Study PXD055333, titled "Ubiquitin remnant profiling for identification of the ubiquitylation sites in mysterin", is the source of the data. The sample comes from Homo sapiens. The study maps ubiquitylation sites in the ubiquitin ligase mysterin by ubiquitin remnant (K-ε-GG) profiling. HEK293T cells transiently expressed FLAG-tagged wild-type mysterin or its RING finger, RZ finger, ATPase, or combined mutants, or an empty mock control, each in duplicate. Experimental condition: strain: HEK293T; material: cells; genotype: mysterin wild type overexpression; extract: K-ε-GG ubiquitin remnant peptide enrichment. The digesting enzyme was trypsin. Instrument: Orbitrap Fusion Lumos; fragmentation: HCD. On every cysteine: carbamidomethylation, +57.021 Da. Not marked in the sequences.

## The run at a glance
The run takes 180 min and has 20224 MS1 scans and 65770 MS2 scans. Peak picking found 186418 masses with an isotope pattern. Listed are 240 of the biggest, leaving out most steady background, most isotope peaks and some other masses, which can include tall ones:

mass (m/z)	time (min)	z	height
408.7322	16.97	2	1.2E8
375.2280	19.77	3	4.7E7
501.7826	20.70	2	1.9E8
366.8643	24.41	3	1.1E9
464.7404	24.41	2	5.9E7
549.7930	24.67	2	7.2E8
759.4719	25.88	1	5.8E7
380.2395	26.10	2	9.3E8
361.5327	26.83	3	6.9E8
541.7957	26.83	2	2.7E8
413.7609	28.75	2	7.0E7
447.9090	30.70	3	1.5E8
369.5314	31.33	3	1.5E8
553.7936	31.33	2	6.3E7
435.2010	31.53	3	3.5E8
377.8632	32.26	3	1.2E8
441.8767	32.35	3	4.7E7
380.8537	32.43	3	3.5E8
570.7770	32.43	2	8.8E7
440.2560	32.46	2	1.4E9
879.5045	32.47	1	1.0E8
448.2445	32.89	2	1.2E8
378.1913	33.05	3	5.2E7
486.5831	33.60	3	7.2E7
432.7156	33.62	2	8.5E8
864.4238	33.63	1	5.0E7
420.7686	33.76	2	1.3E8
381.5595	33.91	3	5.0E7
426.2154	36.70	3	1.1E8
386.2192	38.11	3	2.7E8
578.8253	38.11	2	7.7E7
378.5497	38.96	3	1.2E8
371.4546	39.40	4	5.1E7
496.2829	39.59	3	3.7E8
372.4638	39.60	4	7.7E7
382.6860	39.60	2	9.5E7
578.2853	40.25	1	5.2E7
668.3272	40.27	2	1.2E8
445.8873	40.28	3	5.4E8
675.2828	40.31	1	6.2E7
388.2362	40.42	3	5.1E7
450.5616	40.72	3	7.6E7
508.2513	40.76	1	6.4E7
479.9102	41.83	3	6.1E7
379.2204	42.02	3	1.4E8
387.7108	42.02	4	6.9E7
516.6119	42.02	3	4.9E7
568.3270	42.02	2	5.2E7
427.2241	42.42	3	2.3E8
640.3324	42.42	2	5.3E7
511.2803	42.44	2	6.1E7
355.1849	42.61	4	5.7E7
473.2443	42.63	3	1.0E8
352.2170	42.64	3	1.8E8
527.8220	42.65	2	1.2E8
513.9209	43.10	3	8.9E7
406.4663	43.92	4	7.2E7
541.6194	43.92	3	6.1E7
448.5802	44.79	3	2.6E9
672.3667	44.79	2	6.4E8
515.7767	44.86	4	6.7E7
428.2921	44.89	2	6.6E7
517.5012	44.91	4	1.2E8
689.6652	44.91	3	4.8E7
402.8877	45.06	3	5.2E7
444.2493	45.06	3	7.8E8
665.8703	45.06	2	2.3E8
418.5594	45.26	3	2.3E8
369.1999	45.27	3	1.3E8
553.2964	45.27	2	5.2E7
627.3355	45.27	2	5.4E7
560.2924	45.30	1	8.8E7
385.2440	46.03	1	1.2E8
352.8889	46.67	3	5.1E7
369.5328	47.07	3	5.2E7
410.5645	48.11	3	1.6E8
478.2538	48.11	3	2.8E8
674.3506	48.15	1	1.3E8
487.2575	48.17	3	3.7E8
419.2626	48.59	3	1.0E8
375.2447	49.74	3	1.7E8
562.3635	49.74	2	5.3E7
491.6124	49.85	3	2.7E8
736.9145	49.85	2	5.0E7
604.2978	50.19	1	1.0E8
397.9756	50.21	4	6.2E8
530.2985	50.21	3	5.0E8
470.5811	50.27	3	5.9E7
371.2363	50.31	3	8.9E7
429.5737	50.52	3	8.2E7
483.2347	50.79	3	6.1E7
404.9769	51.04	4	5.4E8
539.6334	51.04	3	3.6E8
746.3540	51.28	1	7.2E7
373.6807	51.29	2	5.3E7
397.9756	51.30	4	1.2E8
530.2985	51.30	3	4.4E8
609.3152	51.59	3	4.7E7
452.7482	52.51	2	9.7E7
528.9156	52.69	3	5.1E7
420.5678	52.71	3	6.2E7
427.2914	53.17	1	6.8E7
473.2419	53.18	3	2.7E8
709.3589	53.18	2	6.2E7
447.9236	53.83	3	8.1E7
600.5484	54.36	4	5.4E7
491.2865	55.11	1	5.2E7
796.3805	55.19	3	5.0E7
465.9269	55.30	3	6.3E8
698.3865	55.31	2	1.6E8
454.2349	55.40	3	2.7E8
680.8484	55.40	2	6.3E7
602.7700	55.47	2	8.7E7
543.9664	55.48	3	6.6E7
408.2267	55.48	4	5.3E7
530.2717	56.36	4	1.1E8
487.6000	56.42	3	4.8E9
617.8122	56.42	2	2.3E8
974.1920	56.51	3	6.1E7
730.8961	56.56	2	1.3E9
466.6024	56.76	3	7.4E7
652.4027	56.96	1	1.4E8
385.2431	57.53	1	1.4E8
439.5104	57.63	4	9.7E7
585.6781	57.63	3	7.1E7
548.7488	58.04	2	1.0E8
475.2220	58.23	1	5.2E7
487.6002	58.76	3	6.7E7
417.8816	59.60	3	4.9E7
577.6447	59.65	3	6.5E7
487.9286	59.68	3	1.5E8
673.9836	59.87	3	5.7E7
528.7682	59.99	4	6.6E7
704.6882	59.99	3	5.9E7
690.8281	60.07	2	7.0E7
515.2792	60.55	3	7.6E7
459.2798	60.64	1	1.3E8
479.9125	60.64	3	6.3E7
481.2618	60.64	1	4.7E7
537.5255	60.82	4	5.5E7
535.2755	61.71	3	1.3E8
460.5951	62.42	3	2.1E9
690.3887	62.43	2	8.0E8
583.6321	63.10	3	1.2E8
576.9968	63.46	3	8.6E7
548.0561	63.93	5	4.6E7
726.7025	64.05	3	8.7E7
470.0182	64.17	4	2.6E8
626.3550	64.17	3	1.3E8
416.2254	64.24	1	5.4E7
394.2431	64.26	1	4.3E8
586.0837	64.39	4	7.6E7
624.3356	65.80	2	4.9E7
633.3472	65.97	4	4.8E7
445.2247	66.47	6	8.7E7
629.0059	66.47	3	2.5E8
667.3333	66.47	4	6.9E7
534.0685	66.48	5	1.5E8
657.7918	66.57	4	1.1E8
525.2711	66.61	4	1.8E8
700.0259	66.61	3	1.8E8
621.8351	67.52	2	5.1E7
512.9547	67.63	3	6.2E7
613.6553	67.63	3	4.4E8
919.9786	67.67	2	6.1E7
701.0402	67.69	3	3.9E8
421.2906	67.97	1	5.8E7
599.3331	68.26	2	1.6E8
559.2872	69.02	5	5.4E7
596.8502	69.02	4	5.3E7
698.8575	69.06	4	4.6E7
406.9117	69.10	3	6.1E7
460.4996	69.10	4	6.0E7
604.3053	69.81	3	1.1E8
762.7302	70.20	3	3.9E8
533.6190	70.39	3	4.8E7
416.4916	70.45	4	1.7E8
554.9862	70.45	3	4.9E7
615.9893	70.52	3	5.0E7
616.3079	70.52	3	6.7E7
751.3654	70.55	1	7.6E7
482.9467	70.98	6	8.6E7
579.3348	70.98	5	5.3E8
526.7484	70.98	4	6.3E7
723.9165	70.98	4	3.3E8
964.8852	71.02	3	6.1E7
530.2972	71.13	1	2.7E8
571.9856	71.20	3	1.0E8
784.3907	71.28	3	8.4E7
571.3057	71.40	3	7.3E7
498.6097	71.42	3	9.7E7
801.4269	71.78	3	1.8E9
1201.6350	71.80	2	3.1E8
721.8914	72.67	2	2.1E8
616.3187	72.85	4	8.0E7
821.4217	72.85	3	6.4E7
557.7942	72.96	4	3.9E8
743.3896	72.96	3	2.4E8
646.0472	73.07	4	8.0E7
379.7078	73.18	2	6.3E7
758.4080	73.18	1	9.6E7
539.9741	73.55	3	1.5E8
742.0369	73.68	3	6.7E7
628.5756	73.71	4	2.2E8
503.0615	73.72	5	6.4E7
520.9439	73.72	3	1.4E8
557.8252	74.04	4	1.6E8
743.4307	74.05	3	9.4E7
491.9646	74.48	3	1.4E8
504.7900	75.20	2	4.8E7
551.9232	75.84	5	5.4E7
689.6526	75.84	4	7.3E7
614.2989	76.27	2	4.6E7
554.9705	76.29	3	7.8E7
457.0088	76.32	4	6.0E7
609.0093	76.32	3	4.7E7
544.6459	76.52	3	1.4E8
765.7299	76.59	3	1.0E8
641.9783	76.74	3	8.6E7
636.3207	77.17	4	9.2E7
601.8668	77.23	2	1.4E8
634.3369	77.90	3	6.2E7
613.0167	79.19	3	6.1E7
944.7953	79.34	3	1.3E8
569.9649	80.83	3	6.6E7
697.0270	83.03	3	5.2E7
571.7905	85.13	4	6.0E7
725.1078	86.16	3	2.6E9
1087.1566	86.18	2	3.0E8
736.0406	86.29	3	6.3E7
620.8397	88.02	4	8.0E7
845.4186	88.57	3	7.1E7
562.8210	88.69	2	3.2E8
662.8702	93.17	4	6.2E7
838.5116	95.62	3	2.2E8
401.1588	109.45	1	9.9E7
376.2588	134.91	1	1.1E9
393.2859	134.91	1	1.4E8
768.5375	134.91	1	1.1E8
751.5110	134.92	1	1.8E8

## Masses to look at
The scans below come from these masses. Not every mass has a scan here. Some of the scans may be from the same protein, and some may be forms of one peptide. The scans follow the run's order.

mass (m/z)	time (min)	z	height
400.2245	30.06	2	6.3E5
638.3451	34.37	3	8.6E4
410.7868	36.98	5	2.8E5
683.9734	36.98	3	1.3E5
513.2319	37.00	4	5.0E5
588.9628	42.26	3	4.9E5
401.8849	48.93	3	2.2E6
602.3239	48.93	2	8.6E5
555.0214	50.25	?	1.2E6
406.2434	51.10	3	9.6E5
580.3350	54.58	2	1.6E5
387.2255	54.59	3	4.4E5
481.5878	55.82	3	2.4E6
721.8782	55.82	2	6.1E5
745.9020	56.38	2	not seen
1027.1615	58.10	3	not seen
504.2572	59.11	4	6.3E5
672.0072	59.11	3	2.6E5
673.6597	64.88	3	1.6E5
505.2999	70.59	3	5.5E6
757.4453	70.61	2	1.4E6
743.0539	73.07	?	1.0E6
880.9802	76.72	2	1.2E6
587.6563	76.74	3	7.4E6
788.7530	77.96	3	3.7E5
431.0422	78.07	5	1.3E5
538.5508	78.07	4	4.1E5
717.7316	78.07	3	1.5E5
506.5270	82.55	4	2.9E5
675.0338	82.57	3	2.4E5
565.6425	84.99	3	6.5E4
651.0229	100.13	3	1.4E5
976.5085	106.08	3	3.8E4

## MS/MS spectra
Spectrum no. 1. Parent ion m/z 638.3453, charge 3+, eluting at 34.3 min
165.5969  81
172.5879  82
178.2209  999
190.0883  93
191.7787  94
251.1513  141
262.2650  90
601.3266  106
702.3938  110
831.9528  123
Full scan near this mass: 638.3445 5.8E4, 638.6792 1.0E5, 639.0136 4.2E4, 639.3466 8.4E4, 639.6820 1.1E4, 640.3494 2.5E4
Candidate sequences:
- LHATTSTASK(+114.04)VNTSKPR, speculative, 35%
- LHATTSTASKVNTSK(+114.04)PR, speculative, 25%
- another sequence or form, tentative, 40%
The doubt is over which residue is modified.
From: Zinc finger protein 280C (ZNF280C, Q8ND82), if the peptide is right
Explained peaks, assuming the first:
165.5969  81 "?"
172.5879  82 "?"
178.2209  999 "?"
190.0883  93 "?"
191.7787  94 "?"
251.1513  141 "b2"
262.2650  90 "?"
601.3266  106 "y10++"
702.3938  110 "y6"
831.9528  123 "y15++"

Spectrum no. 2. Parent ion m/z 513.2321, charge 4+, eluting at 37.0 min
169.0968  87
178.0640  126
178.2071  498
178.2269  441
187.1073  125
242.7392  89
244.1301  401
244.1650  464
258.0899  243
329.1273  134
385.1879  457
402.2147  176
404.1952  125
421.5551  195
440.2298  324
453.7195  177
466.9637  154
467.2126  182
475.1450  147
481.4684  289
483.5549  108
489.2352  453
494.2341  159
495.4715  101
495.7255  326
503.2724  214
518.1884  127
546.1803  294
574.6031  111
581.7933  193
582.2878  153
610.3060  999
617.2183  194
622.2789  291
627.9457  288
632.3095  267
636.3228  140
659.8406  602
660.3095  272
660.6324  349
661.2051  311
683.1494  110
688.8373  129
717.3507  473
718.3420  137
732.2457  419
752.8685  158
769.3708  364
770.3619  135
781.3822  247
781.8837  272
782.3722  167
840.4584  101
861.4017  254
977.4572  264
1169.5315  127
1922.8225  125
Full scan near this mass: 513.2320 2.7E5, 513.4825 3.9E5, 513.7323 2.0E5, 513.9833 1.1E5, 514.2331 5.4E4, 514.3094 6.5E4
Candidate sequences:
- APCCGADVK(+114.04)AHHEVCPK, firm, 98%
From: TNF receptor-associated factor 2 (TRAF2, Q12933)
Explained peaks:
169.0968  87 "b2"
178.0640  126 "?"
178.2071  498 "?"
178.2269  441 "?"
187.1073  125 "?"
242.7392  89 "?"
244.1301  401 "?"
244.1650  464 "y2"
258.0899  243 "internal PC"
329.1273  134 "b3"
385.1879  457 "y6++"
402.2147  176 "?"
404.1952  125 "y3"
421.5551  195 "?"
440.2298  324 "y10+++"
453.7195  177 "y7++"
466.9637  154 "?"
467.2126  182 "?"
475.1450  147 "internal PCCG"
481.4684  289 "?"
483.5549  108 "?"
489.2352  453 "y8++"
494.2341  159 "?"
495.4715  101 "y16++++"
495.7255  326 "?"
503.2724  214 "y4"
518.1884  127 "a5"
546.1803  294 "b5"
574.6031  111 "y14+++"
581.7933  193 "?"
582.2878  153 "?"
610.3060  999 "y9++"
617.2183  194 "b6"
622.2789  291 "?"
627.9457  288 "y15+++"
632.3095  267 "y5"
636.3228  140 "?"
659.8406  602 "y10++"
660.3095  272 "?"
660.6324  349 "?"
661.2051  311 "internal PCCGAD"
683.1494  110 "?"
688.8373  129 "?"
717.3507  473 "y11++"
718.3420  137 "?"
732.2457  419 "b7"
752.8685  158 "y12++"
769.3708  364 "y6"
770.3619  135 "?"
781.3822  247 "y13++"
781.8837  272 "y13++ iso1"
782.3722  167 "?"
840.4584  101 "?"
861.4017  254 "y14++"
977.4572  264 "y8"
1169.5315  127 "?"
1922.8225  125 "?"

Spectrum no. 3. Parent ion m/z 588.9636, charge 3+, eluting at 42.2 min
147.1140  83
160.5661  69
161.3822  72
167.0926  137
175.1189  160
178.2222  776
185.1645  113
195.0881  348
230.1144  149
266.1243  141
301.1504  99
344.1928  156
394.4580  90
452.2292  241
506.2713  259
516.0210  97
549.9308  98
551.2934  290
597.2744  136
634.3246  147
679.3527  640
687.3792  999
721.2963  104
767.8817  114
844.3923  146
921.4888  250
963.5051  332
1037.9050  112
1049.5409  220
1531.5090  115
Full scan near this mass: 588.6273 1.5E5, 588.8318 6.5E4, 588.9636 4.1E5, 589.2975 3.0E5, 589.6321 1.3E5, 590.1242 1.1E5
Candidate sequences:
- GHAYSVTGAK(+114.04)QVNYR, firm, 99%
From: Calpain-1 catalytic subunit (CAPN1, P07384)
Explained peaks:
147.1140  83 "?"
160.5661  69 "?"
161.3822  72 "?"
167.0926  137 "a2"
175.1189  160 "y1"
178.2222  776 "?"
185.1645  113 "?"
195.0881  348 "b2"
230.1144  149 "internal TGA"
266.1243  141 "b3"
301.1504  99 "?"
344.1928  156 "?"
394.4580  90 "?"
452.2292  241 "y3"
506.2713  259 "?"
516.0210  97 "?"
549.9308  98 "?"
551.2934  290 "y4"
597.2744  136 "b6-H2O"
634.3246  147 "?"
679.3527  640 "y5"
687.3792  999 "?"
721.2963  104 "?"
767.8817  114 "?"
844.3923  146 "b9"
921.4888  250 "y6"
963.5051  332 "?"
1037.9050  112 "?"
1049.5409  220 "y8"
1531.5090  115 "?"

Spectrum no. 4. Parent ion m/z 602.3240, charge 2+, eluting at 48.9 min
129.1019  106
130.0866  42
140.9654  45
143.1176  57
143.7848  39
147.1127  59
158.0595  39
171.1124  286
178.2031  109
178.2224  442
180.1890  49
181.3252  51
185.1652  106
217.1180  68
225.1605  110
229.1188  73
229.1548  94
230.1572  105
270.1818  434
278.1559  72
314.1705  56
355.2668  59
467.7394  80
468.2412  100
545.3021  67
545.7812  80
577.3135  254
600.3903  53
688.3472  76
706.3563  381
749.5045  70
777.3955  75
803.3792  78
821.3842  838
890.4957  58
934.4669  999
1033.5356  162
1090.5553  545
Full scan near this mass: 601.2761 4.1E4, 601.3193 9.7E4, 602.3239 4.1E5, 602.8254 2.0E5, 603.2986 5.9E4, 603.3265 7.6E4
Candidate sequences:
- IGVLDEGK(+114.04)MK, firm, 99%
From: Small ribosomal subunit protein uS4 (RPS9, P46781)
Explained peaks:
129.1019  106 "y1-H2O"
130.0866  42 "y1-NH3"
140.9654  45 "?"
143.1176  57 "a2"
143.7848  39 "?"
147.1127  59 "y1"
158.0595  39 "?"
171.1124  286 "b2"
178.2031  109 "?"
178.2224  442 "?"
180.1890  49 "?"
181.3252  51 "?"
185.1652  106 "?"
217.1180  68 "?"
225.1605  110 "?"
229.1188  73 "internal LD"
229.1548  94 "?"
230.1572  105 "?"
270.1818  434 "b3"
278.1559  72 "y2"
314.1705  56 "?"
355.2668  59 "?"
467.7394  80 "y7++"
468.2412  100 "?"
545.3021  67 "?"
545.7812  80 "y9++"
577.3135  254 "y4"
600.3903  53 "?"
688.3472  76 "y5-H2O"
706.3563  381 "y5"
749.5045  70 "?"
777.3955  75 "?"
803.3792  78 "y6-H2O"
821.3842  838 "y6"
890.4957  58 "?"
934.4669  999 "y7"
1033.5356  162 "y8"
1090.5553  545 "y9"

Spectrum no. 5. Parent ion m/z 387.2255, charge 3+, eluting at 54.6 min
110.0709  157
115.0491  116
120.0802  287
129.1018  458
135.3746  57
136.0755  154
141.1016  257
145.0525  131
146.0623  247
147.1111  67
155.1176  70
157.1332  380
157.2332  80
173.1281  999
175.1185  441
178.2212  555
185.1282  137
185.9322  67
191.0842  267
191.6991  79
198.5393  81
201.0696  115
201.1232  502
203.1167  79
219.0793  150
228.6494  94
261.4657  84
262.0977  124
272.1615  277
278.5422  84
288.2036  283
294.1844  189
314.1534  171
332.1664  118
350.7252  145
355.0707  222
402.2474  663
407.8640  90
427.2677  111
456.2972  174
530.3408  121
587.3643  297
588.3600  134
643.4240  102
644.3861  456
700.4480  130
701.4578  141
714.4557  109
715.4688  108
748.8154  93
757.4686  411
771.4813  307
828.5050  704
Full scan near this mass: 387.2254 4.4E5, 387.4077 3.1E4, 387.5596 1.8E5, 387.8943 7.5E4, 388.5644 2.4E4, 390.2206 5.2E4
Candidate sequences:
- MSLALK(+114.04)NIR, firm, 99%
From: Zinc finger protein 280C (ZNF280C, Q8ND82)
Explained peaks:
110.0709  157 "?"
115.0491  116 "?"
120.0802  287 "?"
129.1018  458 "?"
135.3746  57 "?"
136.0755  154 "?"
141.1016  257 "?"
145.0525  131 "?"
146.0623  247 "?"
147.1111  67 "?"
155.1176  70 "?"
157.1332  380 "?"
157.2332  80 "?"
173.1281  999 "?"
175.1185  441 "y1"
178.2212  555 "?"
185.1282  137 "?"
185.9322  67 "?"
191.0842  267 "a2"
191.6991  79 "?"
198.5393  81 "?"
201.0696  115 "b2-H2O"
201.1232  502 "?"
203.1167  79 "?"
219.0793  150 "b2"
228.6494  94 "?"
261.4657  84 "?"
262.0977  124 "?"
272.1615  277 "internal SLA"
278.5422  84 "?"
288.2036  283 "y2"
294.1844  189 "?"
314.1534  171 "b3-H2O"
332.1664  118 "b3"
350.7252  145 "?"
355.0707  222 "?"
402.2474  663 "y3"
407.8640  90 "?"
427.2677  111 "internal ALK(+114.04)"
456.2972  174 "?"
530.3408  121 "?"
587.3643  297 "?"
588.3600  134 "?"
643.4240  102 "?"
644.3861  456 "y4"
700.4480  130 "?"
701.4578  141 "?"
714.4557  109 "?"
715.4688  108 "?"
748.8154  93 "?"
757.4686  411 "y5"
771.4813  307 "?"
828.5050  704 "y6"

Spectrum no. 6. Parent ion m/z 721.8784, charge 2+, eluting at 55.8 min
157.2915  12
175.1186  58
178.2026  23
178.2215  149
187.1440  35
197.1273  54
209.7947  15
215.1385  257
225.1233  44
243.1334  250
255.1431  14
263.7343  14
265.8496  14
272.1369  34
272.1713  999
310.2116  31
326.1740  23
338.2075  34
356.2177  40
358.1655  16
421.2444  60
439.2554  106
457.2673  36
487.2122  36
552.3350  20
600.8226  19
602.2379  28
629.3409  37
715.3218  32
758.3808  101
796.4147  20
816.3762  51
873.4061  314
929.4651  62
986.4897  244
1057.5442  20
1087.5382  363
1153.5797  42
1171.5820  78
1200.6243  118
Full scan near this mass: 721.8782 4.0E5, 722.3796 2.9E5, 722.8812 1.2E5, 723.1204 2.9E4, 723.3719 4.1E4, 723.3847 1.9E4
Candidate sequences:
- ELLTLDEK(+114.04)DPR, firm, 99%
From: Small ribosomal subunit protein uS4 (RPS9, P46781)
Explained peaks:
157.2915  12 "?"
175.1186  58 "y1"
178.2026  23 "?"
178.2215  149 "?"
187.1440  35 "?"
197.1273  54 "?"
209.7947  15 "?"
215.1385  257 "a2"
225.1233  44 "b2-H2O"
243.1334  250 "b2"
255.1431  14 "y2-NH3"
263.7343  14 "?"
265.8496  14 "?"
272.1369  34 "?"
272.1713  999 "y2"
310.2116  31 "?"
326.1740  23 "?"
338.2075  34 "b3-H2O"
356.2177  40 "b3"
358.1655  16 "?"
421.2444  60 "?"
439.2554  106 "b4-H2O"
457.2673  36 "b4"
487.2122  36 "internal DEK(+114.04)"
552.3350  20 "b5-H2O"
600.8226  19 "y9++"
602.2379  28 "internal DEK(+114.04)D"
629.3409  37 "y4"
715.3218  32 "?"
758.3808  101 "y5"
796.4147  20 "b7-H2O"
816.3762  51 "?"
873.4061  314 "y6"
929.4651  62 "?"
986.4897  244 "y7"
1057.5442  20 "?"
1087.5382  363 "y8"
1153.5797  42 "b9-H2O"
1171.5820  78 "b9"
1200.6243  118 "y9"

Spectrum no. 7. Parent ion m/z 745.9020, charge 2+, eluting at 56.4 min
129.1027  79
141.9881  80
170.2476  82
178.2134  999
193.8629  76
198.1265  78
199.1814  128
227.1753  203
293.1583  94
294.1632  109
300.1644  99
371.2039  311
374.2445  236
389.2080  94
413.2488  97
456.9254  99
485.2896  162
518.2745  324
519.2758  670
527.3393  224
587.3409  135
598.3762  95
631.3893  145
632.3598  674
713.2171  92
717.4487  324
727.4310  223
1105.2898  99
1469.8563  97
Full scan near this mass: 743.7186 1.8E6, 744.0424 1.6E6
Candidate sequences: none found

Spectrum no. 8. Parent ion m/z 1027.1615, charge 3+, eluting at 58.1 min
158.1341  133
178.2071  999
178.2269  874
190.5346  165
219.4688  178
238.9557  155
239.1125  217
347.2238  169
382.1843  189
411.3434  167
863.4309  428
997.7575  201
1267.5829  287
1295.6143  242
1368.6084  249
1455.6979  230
Candidate sequences:
- THTCQVIIENVSK(+114.04)STSTSEPTTGCSLK, tentative, 60%
- another sequence or form, tentative, 40%
From: Zinc finger protein 280C (ZNF280C, Q8ND82), if the peptide is right
Explained peaks:
158.1341  133 "?"
178.2071  999 "?"
178.2269  874 "?"
190.5346  165 "?"
219.4688  178 "?"
238.9557  155 "?"
239.1125  217 "b2"
347.2238  169 "y3"
382.1843  189 "?"
411.3434  167 "?"
863.4309  428 "y8"
997.7575  201 "?"
1267.5829  287 "y12"
1295.6143  242 "b11"
1368.6084  249 "y13"
1455.6979  230 "?"

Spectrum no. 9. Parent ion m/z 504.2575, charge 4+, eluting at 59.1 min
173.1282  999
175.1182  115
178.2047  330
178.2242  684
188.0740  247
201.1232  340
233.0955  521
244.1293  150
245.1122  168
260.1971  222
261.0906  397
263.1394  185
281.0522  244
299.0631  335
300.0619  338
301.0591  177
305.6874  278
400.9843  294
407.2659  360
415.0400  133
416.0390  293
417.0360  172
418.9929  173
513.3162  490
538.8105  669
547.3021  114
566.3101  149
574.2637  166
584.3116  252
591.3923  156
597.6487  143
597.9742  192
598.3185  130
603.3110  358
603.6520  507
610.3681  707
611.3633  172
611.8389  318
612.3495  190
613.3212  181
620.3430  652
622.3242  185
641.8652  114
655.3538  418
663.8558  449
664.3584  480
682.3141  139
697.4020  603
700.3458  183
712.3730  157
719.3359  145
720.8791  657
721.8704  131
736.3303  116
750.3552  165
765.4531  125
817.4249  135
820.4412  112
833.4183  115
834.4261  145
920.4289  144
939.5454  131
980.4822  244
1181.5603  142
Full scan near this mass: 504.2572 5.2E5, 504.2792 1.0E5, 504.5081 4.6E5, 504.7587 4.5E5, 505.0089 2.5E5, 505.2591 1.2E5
Candidate sequences:
- MEAK(+114.04)NSYVRDDAIFIK, firm, 99%
From: TNF receptor-associated factor 2 (TRAF2, Q12933)
Explained peaks:
173.1282  999 "?"
175.1182  115 "?"
178.2047  330 "?"
178.2242  684 "?"
188.0740  247 "?"
201.1232  340 "?"
233.0955  521 "a2"
244.1293  150 "?"
245.1122  168 "?"
260.1971  222 "y2"
261.0906  397 "b2"
263.1394  185 "?"
281.0522  244 "?"
299.0631  335 "?"
300.0619  338 "?"
301.0591  177 "?"
305.6874  278 "?"
400.9843  294 "?"
407.2659  360 "y3"
415.0400  133 "?"
416.0390  293 "?"
417.0360  172 "?"
418.9929  173 "?"
513.3162  490 "?"
538.8105  669 "y9++"
547.3021  114 "?"
566.3101  149 "?"
574.2637  166 "b4"
584.3116  252 "?"
591.3923  156 "y5"
597.6487  143 "?"
597.9742  192 "?"
598.3185  130 "?"
603.3110  358 "?"
603.6520  507 "?"
610.3681  707 "?"
611.3633  172 "?"
611.8389  318 "?"
612.3495  190 "?"
613.3212  181 "?"
620.3430  652 "y10++"
622.3242  185 "?"
641.8652  114 "?"
655.3538  418 "y11-NH3++"
663.8558  449 "y11++"
664.3584  480 "y11++ iso1"
682.3141  139 "?"
697.4020  603 "?"
700.3458  183 "?"
712.3730  157 "y12-NH3++"
719.3359  145 "?"
720.8791  657 "y12++"
721.8704  131 "?"
736.3303  116 "?"
750.3552  165 "?"
765.4531  125 "?"
817.4249  135 "?"
820.4412  112 "?"
833.4183  115 "?"
834.4261  145 "?"
920.4289  144 "?"
939.5454  131 "?"
980.4822  244 "?"
1181.5603  142 "?"

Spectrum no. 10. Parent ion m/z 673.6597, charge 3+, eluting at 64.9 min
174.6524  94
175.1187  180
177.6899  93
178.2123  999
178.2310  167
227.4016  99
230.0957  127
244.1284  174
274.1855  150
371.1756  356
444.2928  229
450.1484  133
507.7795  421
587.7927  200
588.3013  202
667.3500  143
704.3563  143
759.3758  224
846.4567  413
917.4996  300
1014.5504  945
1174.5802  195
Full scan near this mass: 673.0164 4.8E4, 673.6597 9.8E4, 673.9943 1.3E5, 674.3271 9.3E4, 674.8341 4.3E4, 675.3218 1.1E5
Candidate sequences:
- CPLMLTECPACK(+114.04)GLVR, firm, 99%
From: TNF receptor-associated factor 2 (TRAF2, Q12933)
Explained peaks:
174.6524  94 "?"
175.1187  180 "y1"
177.6899  93 "?"
178.2123  999 "?"
178.2310  167 "?"
227.4016  99 "?"
230.0957  127 "a2"
244.1284  174 "?"
274.1855  150 "y2"
371.1756  356 "b3"
444.2928  229 "y4"
450.1484  133 "?"
507.7795  421 "y8++"
587.7927  200 "y9++"
588.3013  202 "?"
667.3500  143 "?"
704.3563  143 "?"
759.3758  224 "y12++"
846.4567  413 "y6"
917.4996  300 "y7"
1014.5504  945 "y8"
1174.5802  195 "y9"

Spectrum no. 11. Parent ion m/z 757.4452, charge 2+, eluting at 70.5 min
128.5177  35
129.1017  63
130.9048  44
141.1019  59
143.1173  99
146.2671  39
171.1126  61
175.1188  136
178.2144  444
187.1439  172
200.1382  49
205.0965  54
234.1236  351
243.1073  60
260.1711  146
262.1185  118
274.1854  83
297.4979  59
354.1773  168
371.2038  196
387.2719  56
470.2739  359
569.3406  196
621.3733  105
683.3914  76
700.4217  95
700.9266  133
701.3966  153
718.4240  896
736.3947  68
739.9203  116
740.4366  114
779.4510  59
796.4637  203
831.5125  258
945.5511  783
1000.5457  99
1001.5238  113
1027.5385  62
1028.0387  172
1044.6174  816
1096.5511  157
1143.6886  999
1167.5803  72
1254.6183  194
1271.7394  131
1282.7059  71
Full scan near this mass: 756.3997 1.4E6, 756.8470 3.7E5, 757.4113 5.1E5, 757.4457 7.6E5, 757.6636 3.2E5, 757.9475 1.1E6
Candidate sequences:
- K(+114.04)QVVNIPSFIVR, firm, 99%
From: Small ribosomal subunit protein uS4 (RPS9, P46781)
Explained peaks:
128.5177  35 "?"
129.1017  63 "?"
130.9048  44 "?"
141.1019  59 "?"
143.1173  99 "?"
146.2671  39 "?"
171.1126  61 "?"
175.1188  136 "y1"
178.2144  444 "?"
187.1439  172 "?"
200.1382  49 "?"
205.0965  54 "?"
234.1236  351 "?"
243.1073  60 "?"
260.1711  146 "?"
262.1185  118 "?"
274.1854  83 "y2"
297.4979  59 "?"
354.1773  168 "b2-NH3"
371.2038  196 "b2"
387.2719  56 "y3"
470.2739  359 "b3"
569.3406  196 "b4"
621.3733  105 "y5"
683.3914  76 "b5"
700.4217  95 "y6-H2O"
700.9266  133 "?"
701.3966  153 "y6-NH3"
718.4240  896 "y6"
736.3947  68 "?"
739.9203  116 "?"
740.4366  114 "?"
779.4510  59 "b6-NH3"
796.4637  203 "b6"
831.5125  258 "y7"
945.5511  783 "y8"
1000.5457  99 "?"
1001.5238  113 "?"
1027.5385  62 "?"
1028.0387  172 "?"
1044.6174  816 "y9"
1096.5511  157 "?"
1143.6886  999 "y10"
1167.5803  72 "?"
1254.6183  194 "?"
1271.7394  131 "y11"
1282.7059  71 "?"

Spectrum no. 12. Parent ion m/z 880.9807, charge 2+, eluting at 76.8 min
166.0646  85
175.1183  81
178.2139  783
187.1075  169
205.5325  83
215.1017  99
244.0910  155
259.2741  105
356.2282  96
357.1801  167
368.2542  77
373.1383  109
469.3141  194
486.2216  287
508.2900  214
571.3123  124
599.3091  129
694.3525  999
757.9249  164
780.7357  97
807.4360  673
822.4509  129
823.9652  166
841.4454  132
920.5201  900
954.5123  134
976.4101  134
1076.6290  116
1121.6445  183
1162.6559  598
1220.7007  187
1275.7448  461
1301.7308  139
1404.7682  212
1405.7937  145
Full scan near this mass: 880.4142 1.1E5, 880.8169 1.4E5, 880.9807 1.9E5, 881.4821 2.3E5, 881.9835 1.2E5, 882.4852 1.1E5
Candidate sequences:
- LDQELK(+114.04)LIGEYGLR, firm, 99%
From: Small ribosomal subunit protein uS4 (RPS9, P46781)
Explained peaks:
166.0646  85 "?"
175.1183  81 "y1"
178.2139  783 "?"
187.1075  169 "?"
205.5325  83 "?"
215.1017  99 "?"
244.0910  155 "internal DQ"
259.2741  105 "?"
356.2282  96 "internal LK(+114.04)"
357.1801  167 "b3"
368.2542  77 "?"
373.1383  109 "internal DQE"
469.3141  194 "internal LK(+114.04)L"
486.2216  287 "b4"
508.2900  214 "y4"
571.3123  124 "a5"
599.3091  129 "b5"
694.3525  999 "y6"
757.9249  164 "y12-H2O++"
780.7357  97 "?"
807.4360  673 "y7"
822.4509  129 "?"
823.9652  166 "?"
841.4454  132 "b6"
920.5201  900 "y8"
954.5123  134 "b7"
976.4101  134 "?"
1076.6290  116 "?"
1121.6445  183 "?"
1162.6559  598 "y9"
1220.7007  187 "?"
1275.7448  461 "y10"
1301.7308  139 "?"
1404.7682  212 "y11"
1405.7937  145 "?"

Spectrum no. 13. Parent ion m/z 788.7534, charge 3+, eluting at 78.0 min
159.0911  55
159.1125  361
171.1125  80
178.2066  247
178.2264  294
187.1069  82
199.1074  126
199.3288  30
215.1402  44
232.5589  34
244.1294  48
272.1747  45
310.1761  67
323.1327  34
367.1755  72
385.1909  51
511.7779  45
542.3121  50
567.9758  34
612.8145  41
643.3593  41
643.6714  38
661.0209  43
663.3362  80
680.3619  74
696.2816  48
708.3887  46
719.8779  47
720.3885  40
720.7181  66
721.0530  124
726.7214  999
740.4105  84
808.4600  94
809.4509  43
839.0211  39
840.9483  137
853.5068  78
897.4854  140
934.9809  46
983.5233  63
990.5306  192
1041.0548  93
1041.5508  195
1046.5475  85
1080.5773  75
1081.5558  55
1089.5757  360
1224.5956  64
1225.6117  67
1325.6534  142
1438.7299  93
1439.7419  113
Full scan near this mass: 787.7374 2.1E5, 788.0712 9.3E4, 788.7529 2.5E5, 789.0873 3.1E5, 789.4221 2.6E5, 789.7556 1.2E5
Candidate sequences:
- SVPTWLK(+114.04)LTSDDVKEQIYK, firm, 99%
From: Small ribosomal subunit protein uS15 (RPS13, P62277)
Explained peaks:
159.0911  55 "imm. W"
159.1125  361 "a2"
171.1125  80 "internal PT-CO"
178.2066  247 "?"
178.2264  294 "?"
187.1069  82 "b2"
199.1074  126 "internal PT"
199.3288  30 "?"
215.1402  44 "internal LT"
232.5589  34 "?"
244.1294  48 "?"
272.1747  45 "?"
310.1761  67 "y2"
323.1327  34 "?"
367.1755  72 "?"
385.1909  51 "?"
511.7779  45 "y8++"
542.3121  50 "internal WLK(+114.04)"
567.9758  34 "?"
612.8145  41 "y10++"
643.3593  41 "internal TWLK(+114.04)"
643.6714  38 "?"
661.0209  43 "?"
663.3362  80 "y11++"
680.3619  74 "y5"
696.2816  48 "?"
708.3887  46 "?"
719.8779  47 "y12++"
720.3885  40 "?"
720.7181  66 "?"
721.0530  124 "?"
726.7214  999 "y17+++"
740.4105  84 "internal PTWLK(+114.04)"
808.4600  94 "y6"
809.4509  43 "?"
839.0211  39 "?"
840.9483  137 "y13++"
853.5068  78 "?"
897.4854  140 "y14++"
934.9809  46 "?"
983.5233  63 "?"
990.5306  192 "y15++"
1041.0548  93 "y16++"
1041.5508  195 "y16++ iso1"
1046.5475  85 "?"
1080.5773  75 "y17-H2O++"
1081.5558  55 "?"
1089.5757  360 "y17++"
1224.5956  64 "y10"
1225.6117  67 "?"
1325.6534  142 "y11"
1438.7299  93 "y12"
1439.7419  113 "b12-H2O"

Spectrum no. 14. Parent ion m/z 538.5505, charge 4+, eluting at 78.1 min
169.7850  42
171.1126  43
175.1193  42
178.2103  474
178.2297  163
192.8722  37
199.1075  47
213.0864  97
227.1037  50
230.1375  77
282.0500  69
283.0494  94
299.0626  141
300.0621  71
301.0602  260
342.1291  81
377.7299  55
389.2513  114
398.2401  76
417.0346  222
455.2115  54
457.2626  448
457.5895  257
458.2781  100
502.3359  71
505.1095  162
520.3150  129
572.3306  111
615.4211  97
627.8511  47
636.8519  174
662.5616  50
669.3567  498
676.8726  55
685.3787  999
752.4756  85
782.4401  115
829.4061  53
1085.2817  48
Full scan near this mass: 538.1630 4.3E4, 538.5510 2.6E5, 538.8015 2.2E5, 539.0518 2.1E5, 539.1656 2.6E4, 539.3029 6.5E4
Candidate sequences:
- SKGLAPDLPEDLYHLIK(+114.04)K, good, 95%
From: Small ribosomal subunit protein uS15 (RPS13, P62277)
Explained peaks:
169.7850  42 "?"
171.1126  43 "internal GL"
175.1193  42 "?"
178.2103  474 "?"
178.2297  163 "?"
192.8722  37 "?"
199.1075  47 "b2-NH3"
213.0864  97 "internal PD"
227.1037  50 "internal PE"
230.1375  77 "?"
282.0500  69 "?"
283.0494  94 "?"
299.0626  141 "?"
300.0621  71 "?"
301.0602  260 "?"
342.1291  81 "internal PED"
377.7299  55 "?"
389.2513  114 "y2"
398.2401  76 "?"
417.0346  222 "?"
455.2115  54 "internal DLPE"
457.2626  448 "?"
457.5895  257 "?"
458.2781  100 "y6++"
502.3359  71 "y3"
505.1095  162 "?"
520.3150  129 "?"
572.3306  111 "y8++"
615.4211  97 "y4"
627.8511  47 "y9-H2O++"
636.8519  174 "y9++"
662.5616  50 "?"
669.3567  498 "b7"
676.8726  55 "y10-NH3++"
685.3787  999 "y10++"
752.4756  85 "y5"
782.4401  115 "b8"
829.4061  53 "?"
1085.2817  48 "?"

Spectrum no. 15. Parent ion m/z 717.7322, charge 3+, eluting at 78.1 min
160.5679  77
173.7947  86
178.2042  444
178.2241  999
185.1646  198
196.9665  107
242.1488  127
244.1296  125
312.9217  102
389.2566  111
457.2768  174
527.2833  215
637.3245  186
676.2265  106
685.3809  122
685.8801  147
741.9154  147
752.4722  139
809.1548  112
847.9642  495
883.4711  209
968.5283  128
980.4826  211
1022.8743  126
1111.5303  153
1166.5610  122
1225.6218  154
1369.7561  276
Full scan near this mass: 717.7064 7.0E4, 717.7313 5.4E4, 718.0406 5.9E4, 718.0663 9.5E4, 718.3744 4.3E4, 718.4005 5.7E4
The same neutral mass as scan 14, at another charge and at about the same time. The peaks in common include that scan's y2, y5 and y10++.
Candidate sequences:
- SKGLAPDLPEDLYHLIK(+114.04)K, fair, 70%
- SKGLAPDLPEDLYHLIKK(+114.04), speculative, 20%
The doubt is over which residue is modified.
From: Small ribosomal subunit protein uS15 (RPS13, P62277)
Explained peaks, assuming the first:
160.5679  77 "?"
173.7947  86 "?"
178.2042  444 "?"
178.2241  999 "?"
185.1646  198 "?"
196.9665  107 "?"
242.1488  127 "internal GLA"
244.1296  125 "?"
312.9217  102 "?"
389.2566  111 "y2"
457.2768  174 "b5"
527.2833  215 "?"
637.3245  186 "?"
676.2265  106 "?"
685.3809  122 "y10++"
685.8801  147 "y10++ iso1"
741.9154  147 "y11++"
752.4722  139 "y5"
809.1548  112 "?"
847.9642  495 "y13++"
883.4711  209 "y14++"
968.5283  128 "y16++"
980.4826  211 "?"
1022.8743  126 "?"
1111.5303  153 "?"
1166.5610  122 "?"
1225.6218  154 "?"
1369.7561  276 "y10"

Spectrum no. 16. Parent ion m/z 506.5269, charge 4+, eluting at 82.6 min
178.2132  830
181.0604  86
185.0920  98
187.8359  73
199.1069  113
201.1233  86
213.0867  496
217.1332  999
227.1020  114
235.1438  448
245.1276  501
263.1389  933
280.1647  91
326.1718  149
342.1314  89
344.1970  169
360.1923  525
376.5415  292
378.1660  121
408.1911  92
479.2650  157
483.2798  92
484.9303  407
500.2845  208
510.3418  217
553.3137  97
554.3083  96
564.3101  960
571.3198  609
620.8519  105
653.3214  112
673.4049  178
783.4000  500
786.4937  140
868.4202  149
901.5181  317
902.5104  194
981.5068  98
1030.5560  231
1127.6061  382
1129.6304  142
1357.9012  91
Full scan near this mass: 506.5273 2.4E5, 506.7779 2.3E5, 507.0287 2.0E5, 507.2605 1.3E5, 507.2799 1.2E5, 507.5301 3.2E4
Candidate sequences:
- SK(+114.04)GLAPDLPEDLYHLIK, firm, 99%
From: Small ribosomal subunit protein uS15 (RPS13, P62277)
Explained peaks:
178.2132  830 "?"
181.0604  86 "?"
185.0920  98 "internal PD-CO"
187.8359  73 "?"
199.1069  113 "internal PE-CO"
201.1233  86 "?"
213.0867  496 "internal PD"
217.1332  999 "?"
227.1020  114 "internal PE"
235.1438  448 "?"
245.1276  501 "?"
263.1389  933 "?"
280.1647  91 "?"
326.1718  149 "internal PDL"
342.1314  89 "internal PED"
344.1970  169 "?"
360.1923  525 "?"
376.5415  292 "y9+++"
378.1660  121 "?"
408.1911  92 "?"
479.2650  157 "?"
483.2798  92 "?"
484.9303  407 "y12+++"
500.2845  208 "b4"
510.3418  217 "y4"
553.3137  97 "b5-H2O"
554.3083  96 "?"
564.3101  960 "y9++"
571.3198  609 "b5"
620.8519  105 "y10++"
653.3214  112 "?"
673.4049  178 "y5"
783.4000  500 "b7"
786.4937  140 "y6"
868.4202  149 "?"
901.5181  317 "y7"
902.5104  194 "?"
981.5068  98 "?"
1030.5560  231 "y8"
1127.6061  382 "y9"
1129.6304  142 "?"
1357.9012  91 "?"

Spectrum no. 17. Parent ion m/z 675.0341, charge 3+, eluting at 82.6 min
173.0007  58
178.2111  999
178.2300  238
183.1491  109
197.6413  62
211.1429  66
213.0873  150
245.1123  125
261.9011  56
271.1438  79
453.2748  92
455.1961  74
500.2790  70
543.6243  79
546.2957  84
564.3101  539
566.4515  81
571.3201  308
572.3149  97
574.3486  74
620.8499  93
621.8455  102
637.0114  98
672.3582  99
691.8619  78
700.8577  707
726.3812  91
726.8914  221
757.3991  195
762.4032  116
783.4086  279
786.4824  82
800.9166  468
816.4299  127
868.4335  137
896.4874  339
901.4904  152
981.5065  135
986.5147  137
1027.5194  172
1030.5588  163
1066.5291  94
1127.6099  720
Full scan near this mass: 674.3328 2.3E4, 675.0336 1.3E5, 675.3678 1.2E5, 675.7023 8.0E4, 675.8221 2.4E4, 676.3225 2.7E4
Same neutral mass as scan 16, at another charge and at about the same time. The peaks in common include that scan's b4, b5, b7, y6, y8, y9, y9++ and y10++.
Candidate sequences:
- SK(+114.04)GLAPDLPEDLYHLIK, good, 90%
From: Small ribosomal subunit protein uS15 (RPS13, P62277)
Explained peaks:
173.0007  58 "?"
178.2111  999 "?"
178.2300  238 "?"
183.1491  109 "?"
197.6413  62 "?"
211.1429  66 "?"
213.0873  150 "?"
245.1123  125 "?"
261.9011  56 "?"
271.1438  79 "?"
453.2748  92 "?"
455.1961  74 "?"
500.2790  70 "b4"
543.6243  79 "?"
546.2957  84 "?"
564.3101  539 "y9++"
566.4515  81 "?"
571.3201  308 "b5"
572.3149  97 "?"
574.3486  74 "?"
620.8499  93 "y10++"
621.8455  102 "?"
637.0114  98 "?"
672.3582  99 "?"
691.8619  78 "?"
700.8577  707 "?"
726.3812  91 "?"
726.8914  221 "y12++"
757.3991  195 "?"
762.4032  116 "y13++"
783.4086  279 "b7"
786.4824  82 "y6"
800.9166  468 "?"
816.4299  127 "?"
868.4335  137 "?"
896.4874  339 "b8"
901.4904  152 "?"
981.5065  135 "?"
986.5147  137 "?"
1027.5194  172 "?"
1030.5588  163 "y8"
1066.5291  94 "?"
1127.6099  720 "y9"

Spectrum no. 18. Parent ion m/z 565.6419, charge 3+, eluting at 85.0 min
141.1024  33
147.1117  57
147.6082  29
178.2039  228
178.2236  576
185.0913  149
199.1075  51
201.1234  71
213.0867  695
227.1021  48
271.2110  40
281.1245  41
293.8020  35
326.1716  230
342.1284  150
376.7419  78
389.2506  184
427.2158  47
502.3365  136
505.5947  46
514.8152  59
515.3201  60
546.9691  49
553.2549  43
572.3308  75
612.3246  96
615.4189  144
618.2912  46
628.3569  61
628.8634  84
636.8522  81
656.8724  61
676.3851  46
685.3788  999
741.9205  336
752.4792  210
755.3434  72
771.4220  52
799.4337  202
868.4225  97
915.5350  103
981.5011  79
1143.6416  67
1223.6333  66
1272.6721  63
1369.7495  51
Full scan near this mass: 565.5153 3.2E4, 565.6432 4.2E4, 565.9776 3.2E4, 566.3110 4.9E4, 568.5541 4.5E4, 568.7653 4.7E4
Compared with scan 14, the neutral mass is about 456.27 Da lighter. The peaks in common include that scan's y2, y3, y4, y5, y8++, y9++ and y10++. Shifted by that mass: scan 14's b7 to 213.0867 (b2 here), b8 to 326.1716 (b3 here).
Candidate sequences:
- PDLPEDLYHLIK(+114.04)K, good, 90%
- PDLPEDLYHLIKK(+114.04), speculative, 10%
The doubt is over which residue is modified.
From: Small ribosomal subunit protein uS15 (RPS13, P62277)
Explained peaks, assuming the first:
141.1024  33 "?"
147.1117  57 "y1"
147.6082  29 "?"
178.2039  228 "?"
178.2236  576 "?"
185.0913  149 "a2"
199.1075  51 "internal PE-CO"
201.1234  71 "?"
213.0867  695 "b2"
227.1021  48 "internal PE"
271.2110  40 "?"
281.1245  41 "?"
293.8020  35 "?"
326.1716  230 "b3"
342.1284  150 "internal PED"
376.7419  78 "y5++"
389.2506  184 "y2"
427.2158  47 "?"
502.3365  136 "y3"
505.5947  46 "?"
514.8152  59 "y7++"
515.3201  60 "y7++ iso1"
546.9691  49 "?"
553.2549  43 "?"
572.3308  75 "y8++"
612.3246  96 "?"
615.4189  144 "y4"
618.2912  46 "?"
628.3569  61 "?"
628.8634  84 "?"
636.8522  81 "y9++"
656.8724  61 "?"
676.3851  46 "?"
685.3788  999 "y10++"
741.9205  336 "y11++"
752.4792  210 "y5"
755.3434  72 "?"
771.4220  52 "?"
799.4337  202 "y12++"
868.4225  97 "?"
915.5350  103 "y6"
981.5011  79 "?"
1143.6416  67 "y8"
1223.6333  66 "?"
1272.6721  63 "?"
1369.7495  51 "y10"

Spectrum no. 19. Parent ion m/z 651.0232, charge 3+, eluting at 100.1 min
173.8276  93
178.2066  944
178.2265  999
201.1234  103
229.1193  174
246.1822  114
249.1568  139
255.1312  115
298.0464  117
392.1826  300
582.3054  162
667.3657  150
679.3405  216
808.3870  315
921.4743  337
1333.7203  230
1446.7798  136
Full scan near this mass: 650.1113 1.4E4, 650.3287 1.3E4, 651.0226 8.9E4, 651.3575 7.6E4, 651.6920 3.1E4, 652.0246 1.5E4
Candidate sequences:
- LDYILGLK(+114.04)IEDFLER, firm, 99%
From: Small ribosomal subunit protein uS4 (RPS9, P46781)
Explained peaks:
173.8276  93 "?"
178.2066  944 "?"
178.2265  999 "?"
201.1234  103 "a2"
229.1193  174 "b2"
246.1822  114 "?"
249.1568  139 "?"
255.1312  115 "?"
298.0464  117 "?"
392.1826  300 "b3"
582.3054  162 "y8++"
667.3657  150 "y10++"
679.3405  216 "y5"
808.3870  315 "y6"
921.4743  337 "y7"
1333.7203  230 "y10"
1446.7798  136 "y11"

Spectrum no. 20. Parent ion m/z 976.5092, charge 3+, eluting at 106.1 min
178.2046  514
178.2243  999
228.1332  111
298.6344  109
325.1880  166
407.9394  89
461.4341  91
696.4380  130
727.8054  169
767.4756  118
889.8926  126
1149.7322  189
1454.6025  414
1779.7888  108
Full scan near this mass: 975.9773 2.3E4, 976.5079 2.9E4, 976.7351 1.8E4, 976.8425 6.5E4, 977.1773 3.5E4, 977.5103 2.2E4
Candidate sequences:
- LNILK(+114.04)ALGIVPNLPCTDNVAFDMER, tentative, 60%
- another sequence or form, tentative, 40%
From: E3 ubiquitin-protein ligase RNF130 (RNF130, Q86XS8), if the peptide is right
Explained peaks:
178.2046  514 "?"
178.2243  999 "?"
228.1332  111 "b2"
298.6344  109 "?"
325.1880  166 "internal PNL"
407.9394  89 "?"
461.4341  91 "?"
696.4380  130 "b5"
727.8054  169 "y12++"
767.4756  118 "b6"
889.8926  126 "y15++"
1149.7322  189 "b10"
1454.6025  414 "y12"
1779.7888  108 "?"

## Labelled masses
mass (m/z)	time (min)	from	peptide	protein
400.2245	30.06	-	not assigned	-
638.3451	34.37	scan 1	LHATTSTASK(+114.04)VNTSKPR (only a guess)	ZNF280C, if the peptide is right
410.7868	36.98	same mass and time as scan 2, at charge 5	APCCGADVK(+114.04)AHHEVCPK	TRAF2
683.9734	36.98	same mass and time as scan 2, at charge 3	APCCGADVK(+114.04)AHHEVCPK	TRAF2
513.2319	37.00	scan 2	APCCGADVK(+114.04)AHHEVCPK	TRAF2
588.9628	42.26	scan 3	GHAYSVTGAK(+114.04)QVNYR	CAPN1
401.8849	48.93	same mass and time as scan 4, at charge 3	IGVLDEGK(+114.04)MK	RPS9
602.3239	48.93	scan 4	IGVLDEGK(+114.04)MK	RPS9
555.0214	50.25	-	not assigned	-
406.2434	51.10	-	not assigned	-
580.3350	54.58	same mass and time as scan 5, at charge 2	MSLALK(+114.04)NIR	ZNF280C
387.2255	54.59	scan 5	MSLALK(+114.04)NIR	ZNF280C
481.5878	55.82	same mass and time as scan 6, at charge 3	ELLTLDEK(+114.04)DPR	RPS9
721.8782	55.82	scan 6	ELLTLDEK(+114.04)DPR	RPS9
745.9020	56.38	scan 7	not assigned	-
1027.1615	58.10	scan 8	THTCQVIIENVSK(+114.04)STSTSEPTTGCSLK (uncertain)	ZNF280C, if the peptide is right
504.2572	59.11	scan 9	MEAK(+114.04)NSYVRDDAIFIK	TRAF2
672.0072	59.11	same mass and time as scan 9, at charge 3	MEAK(+114.04)NSYVRDDAIFIK	TRAF2
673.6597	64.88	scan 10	CPLMLTECPACK(+114.04)GLVR	TRAF2
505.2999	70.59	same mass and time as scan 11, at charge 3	K(+114.04)QVVNIPSFIVR	RPS9
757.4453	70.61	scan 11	K(+114.04)QVVNIPSFIVR	RPS9
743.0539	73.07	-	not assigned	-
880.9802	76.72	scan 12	LDQELK(+114.04)LIGEYGLR	RPS9
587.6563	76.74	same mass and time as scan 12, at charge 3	LDQELK(+114.04)LIGEYGLR	RPS9
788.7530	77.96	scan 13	SVPTWLK(+114.04)LTSDDVKEQIYK	RPS13
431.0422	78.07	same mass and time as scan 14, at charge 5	SKGLAPDLPEDLYHLIK(+114.04)K	RPS13
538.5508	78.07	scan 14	SKGLAPDLPEDLYHLIK(+114.04)K	RPS13
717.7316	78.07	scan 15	SKGLAPDLPEDLYHLIK(+114.04)K (site uncertain)	RPS13
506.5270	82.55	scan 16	SK(+114.04)GLAPDLPEDLYHLIK	RPS13
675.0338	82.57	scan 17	SK(+114.04)GLAPDLPEDLYHLIK	RPS13
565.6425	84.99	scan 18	PDLPEDLYHLIK(+114.04)K (site uncertain)	RPS13
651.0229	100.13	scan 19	LDYILGLK(+114.04)IEDFLER	RPS9
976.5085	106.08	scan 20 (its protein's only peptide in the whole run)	LNILK(+114.04)ALGIVPNLPCTDNVAFDMER (uncertain)	RNF130, if the peptide is right (rests on one peptide)

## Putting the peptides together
- Scans 2, 9 and 10: 3 peptides of TNF receptor-associated factor 2 (TRAF2, Q12933). These scans cover residues 129-144, 168-184 and 478-493 of its 501 residues.
- Scans 4, 6, 11, 12 and 19: 5 peptides of Small ribosomal subunit protein uS4 (RPS9, P46781). These scans cover residues 25-38, 59-69, 84-108 and 139-150 of its 194 residues.
- Scans 13, 14, 15, 16, 17 and 18: 4 peptides of Small ribosomal subunit protein uS15 (RPS13, P62277). These scans cover residues 21-39 and 77-94 of its 151 residues.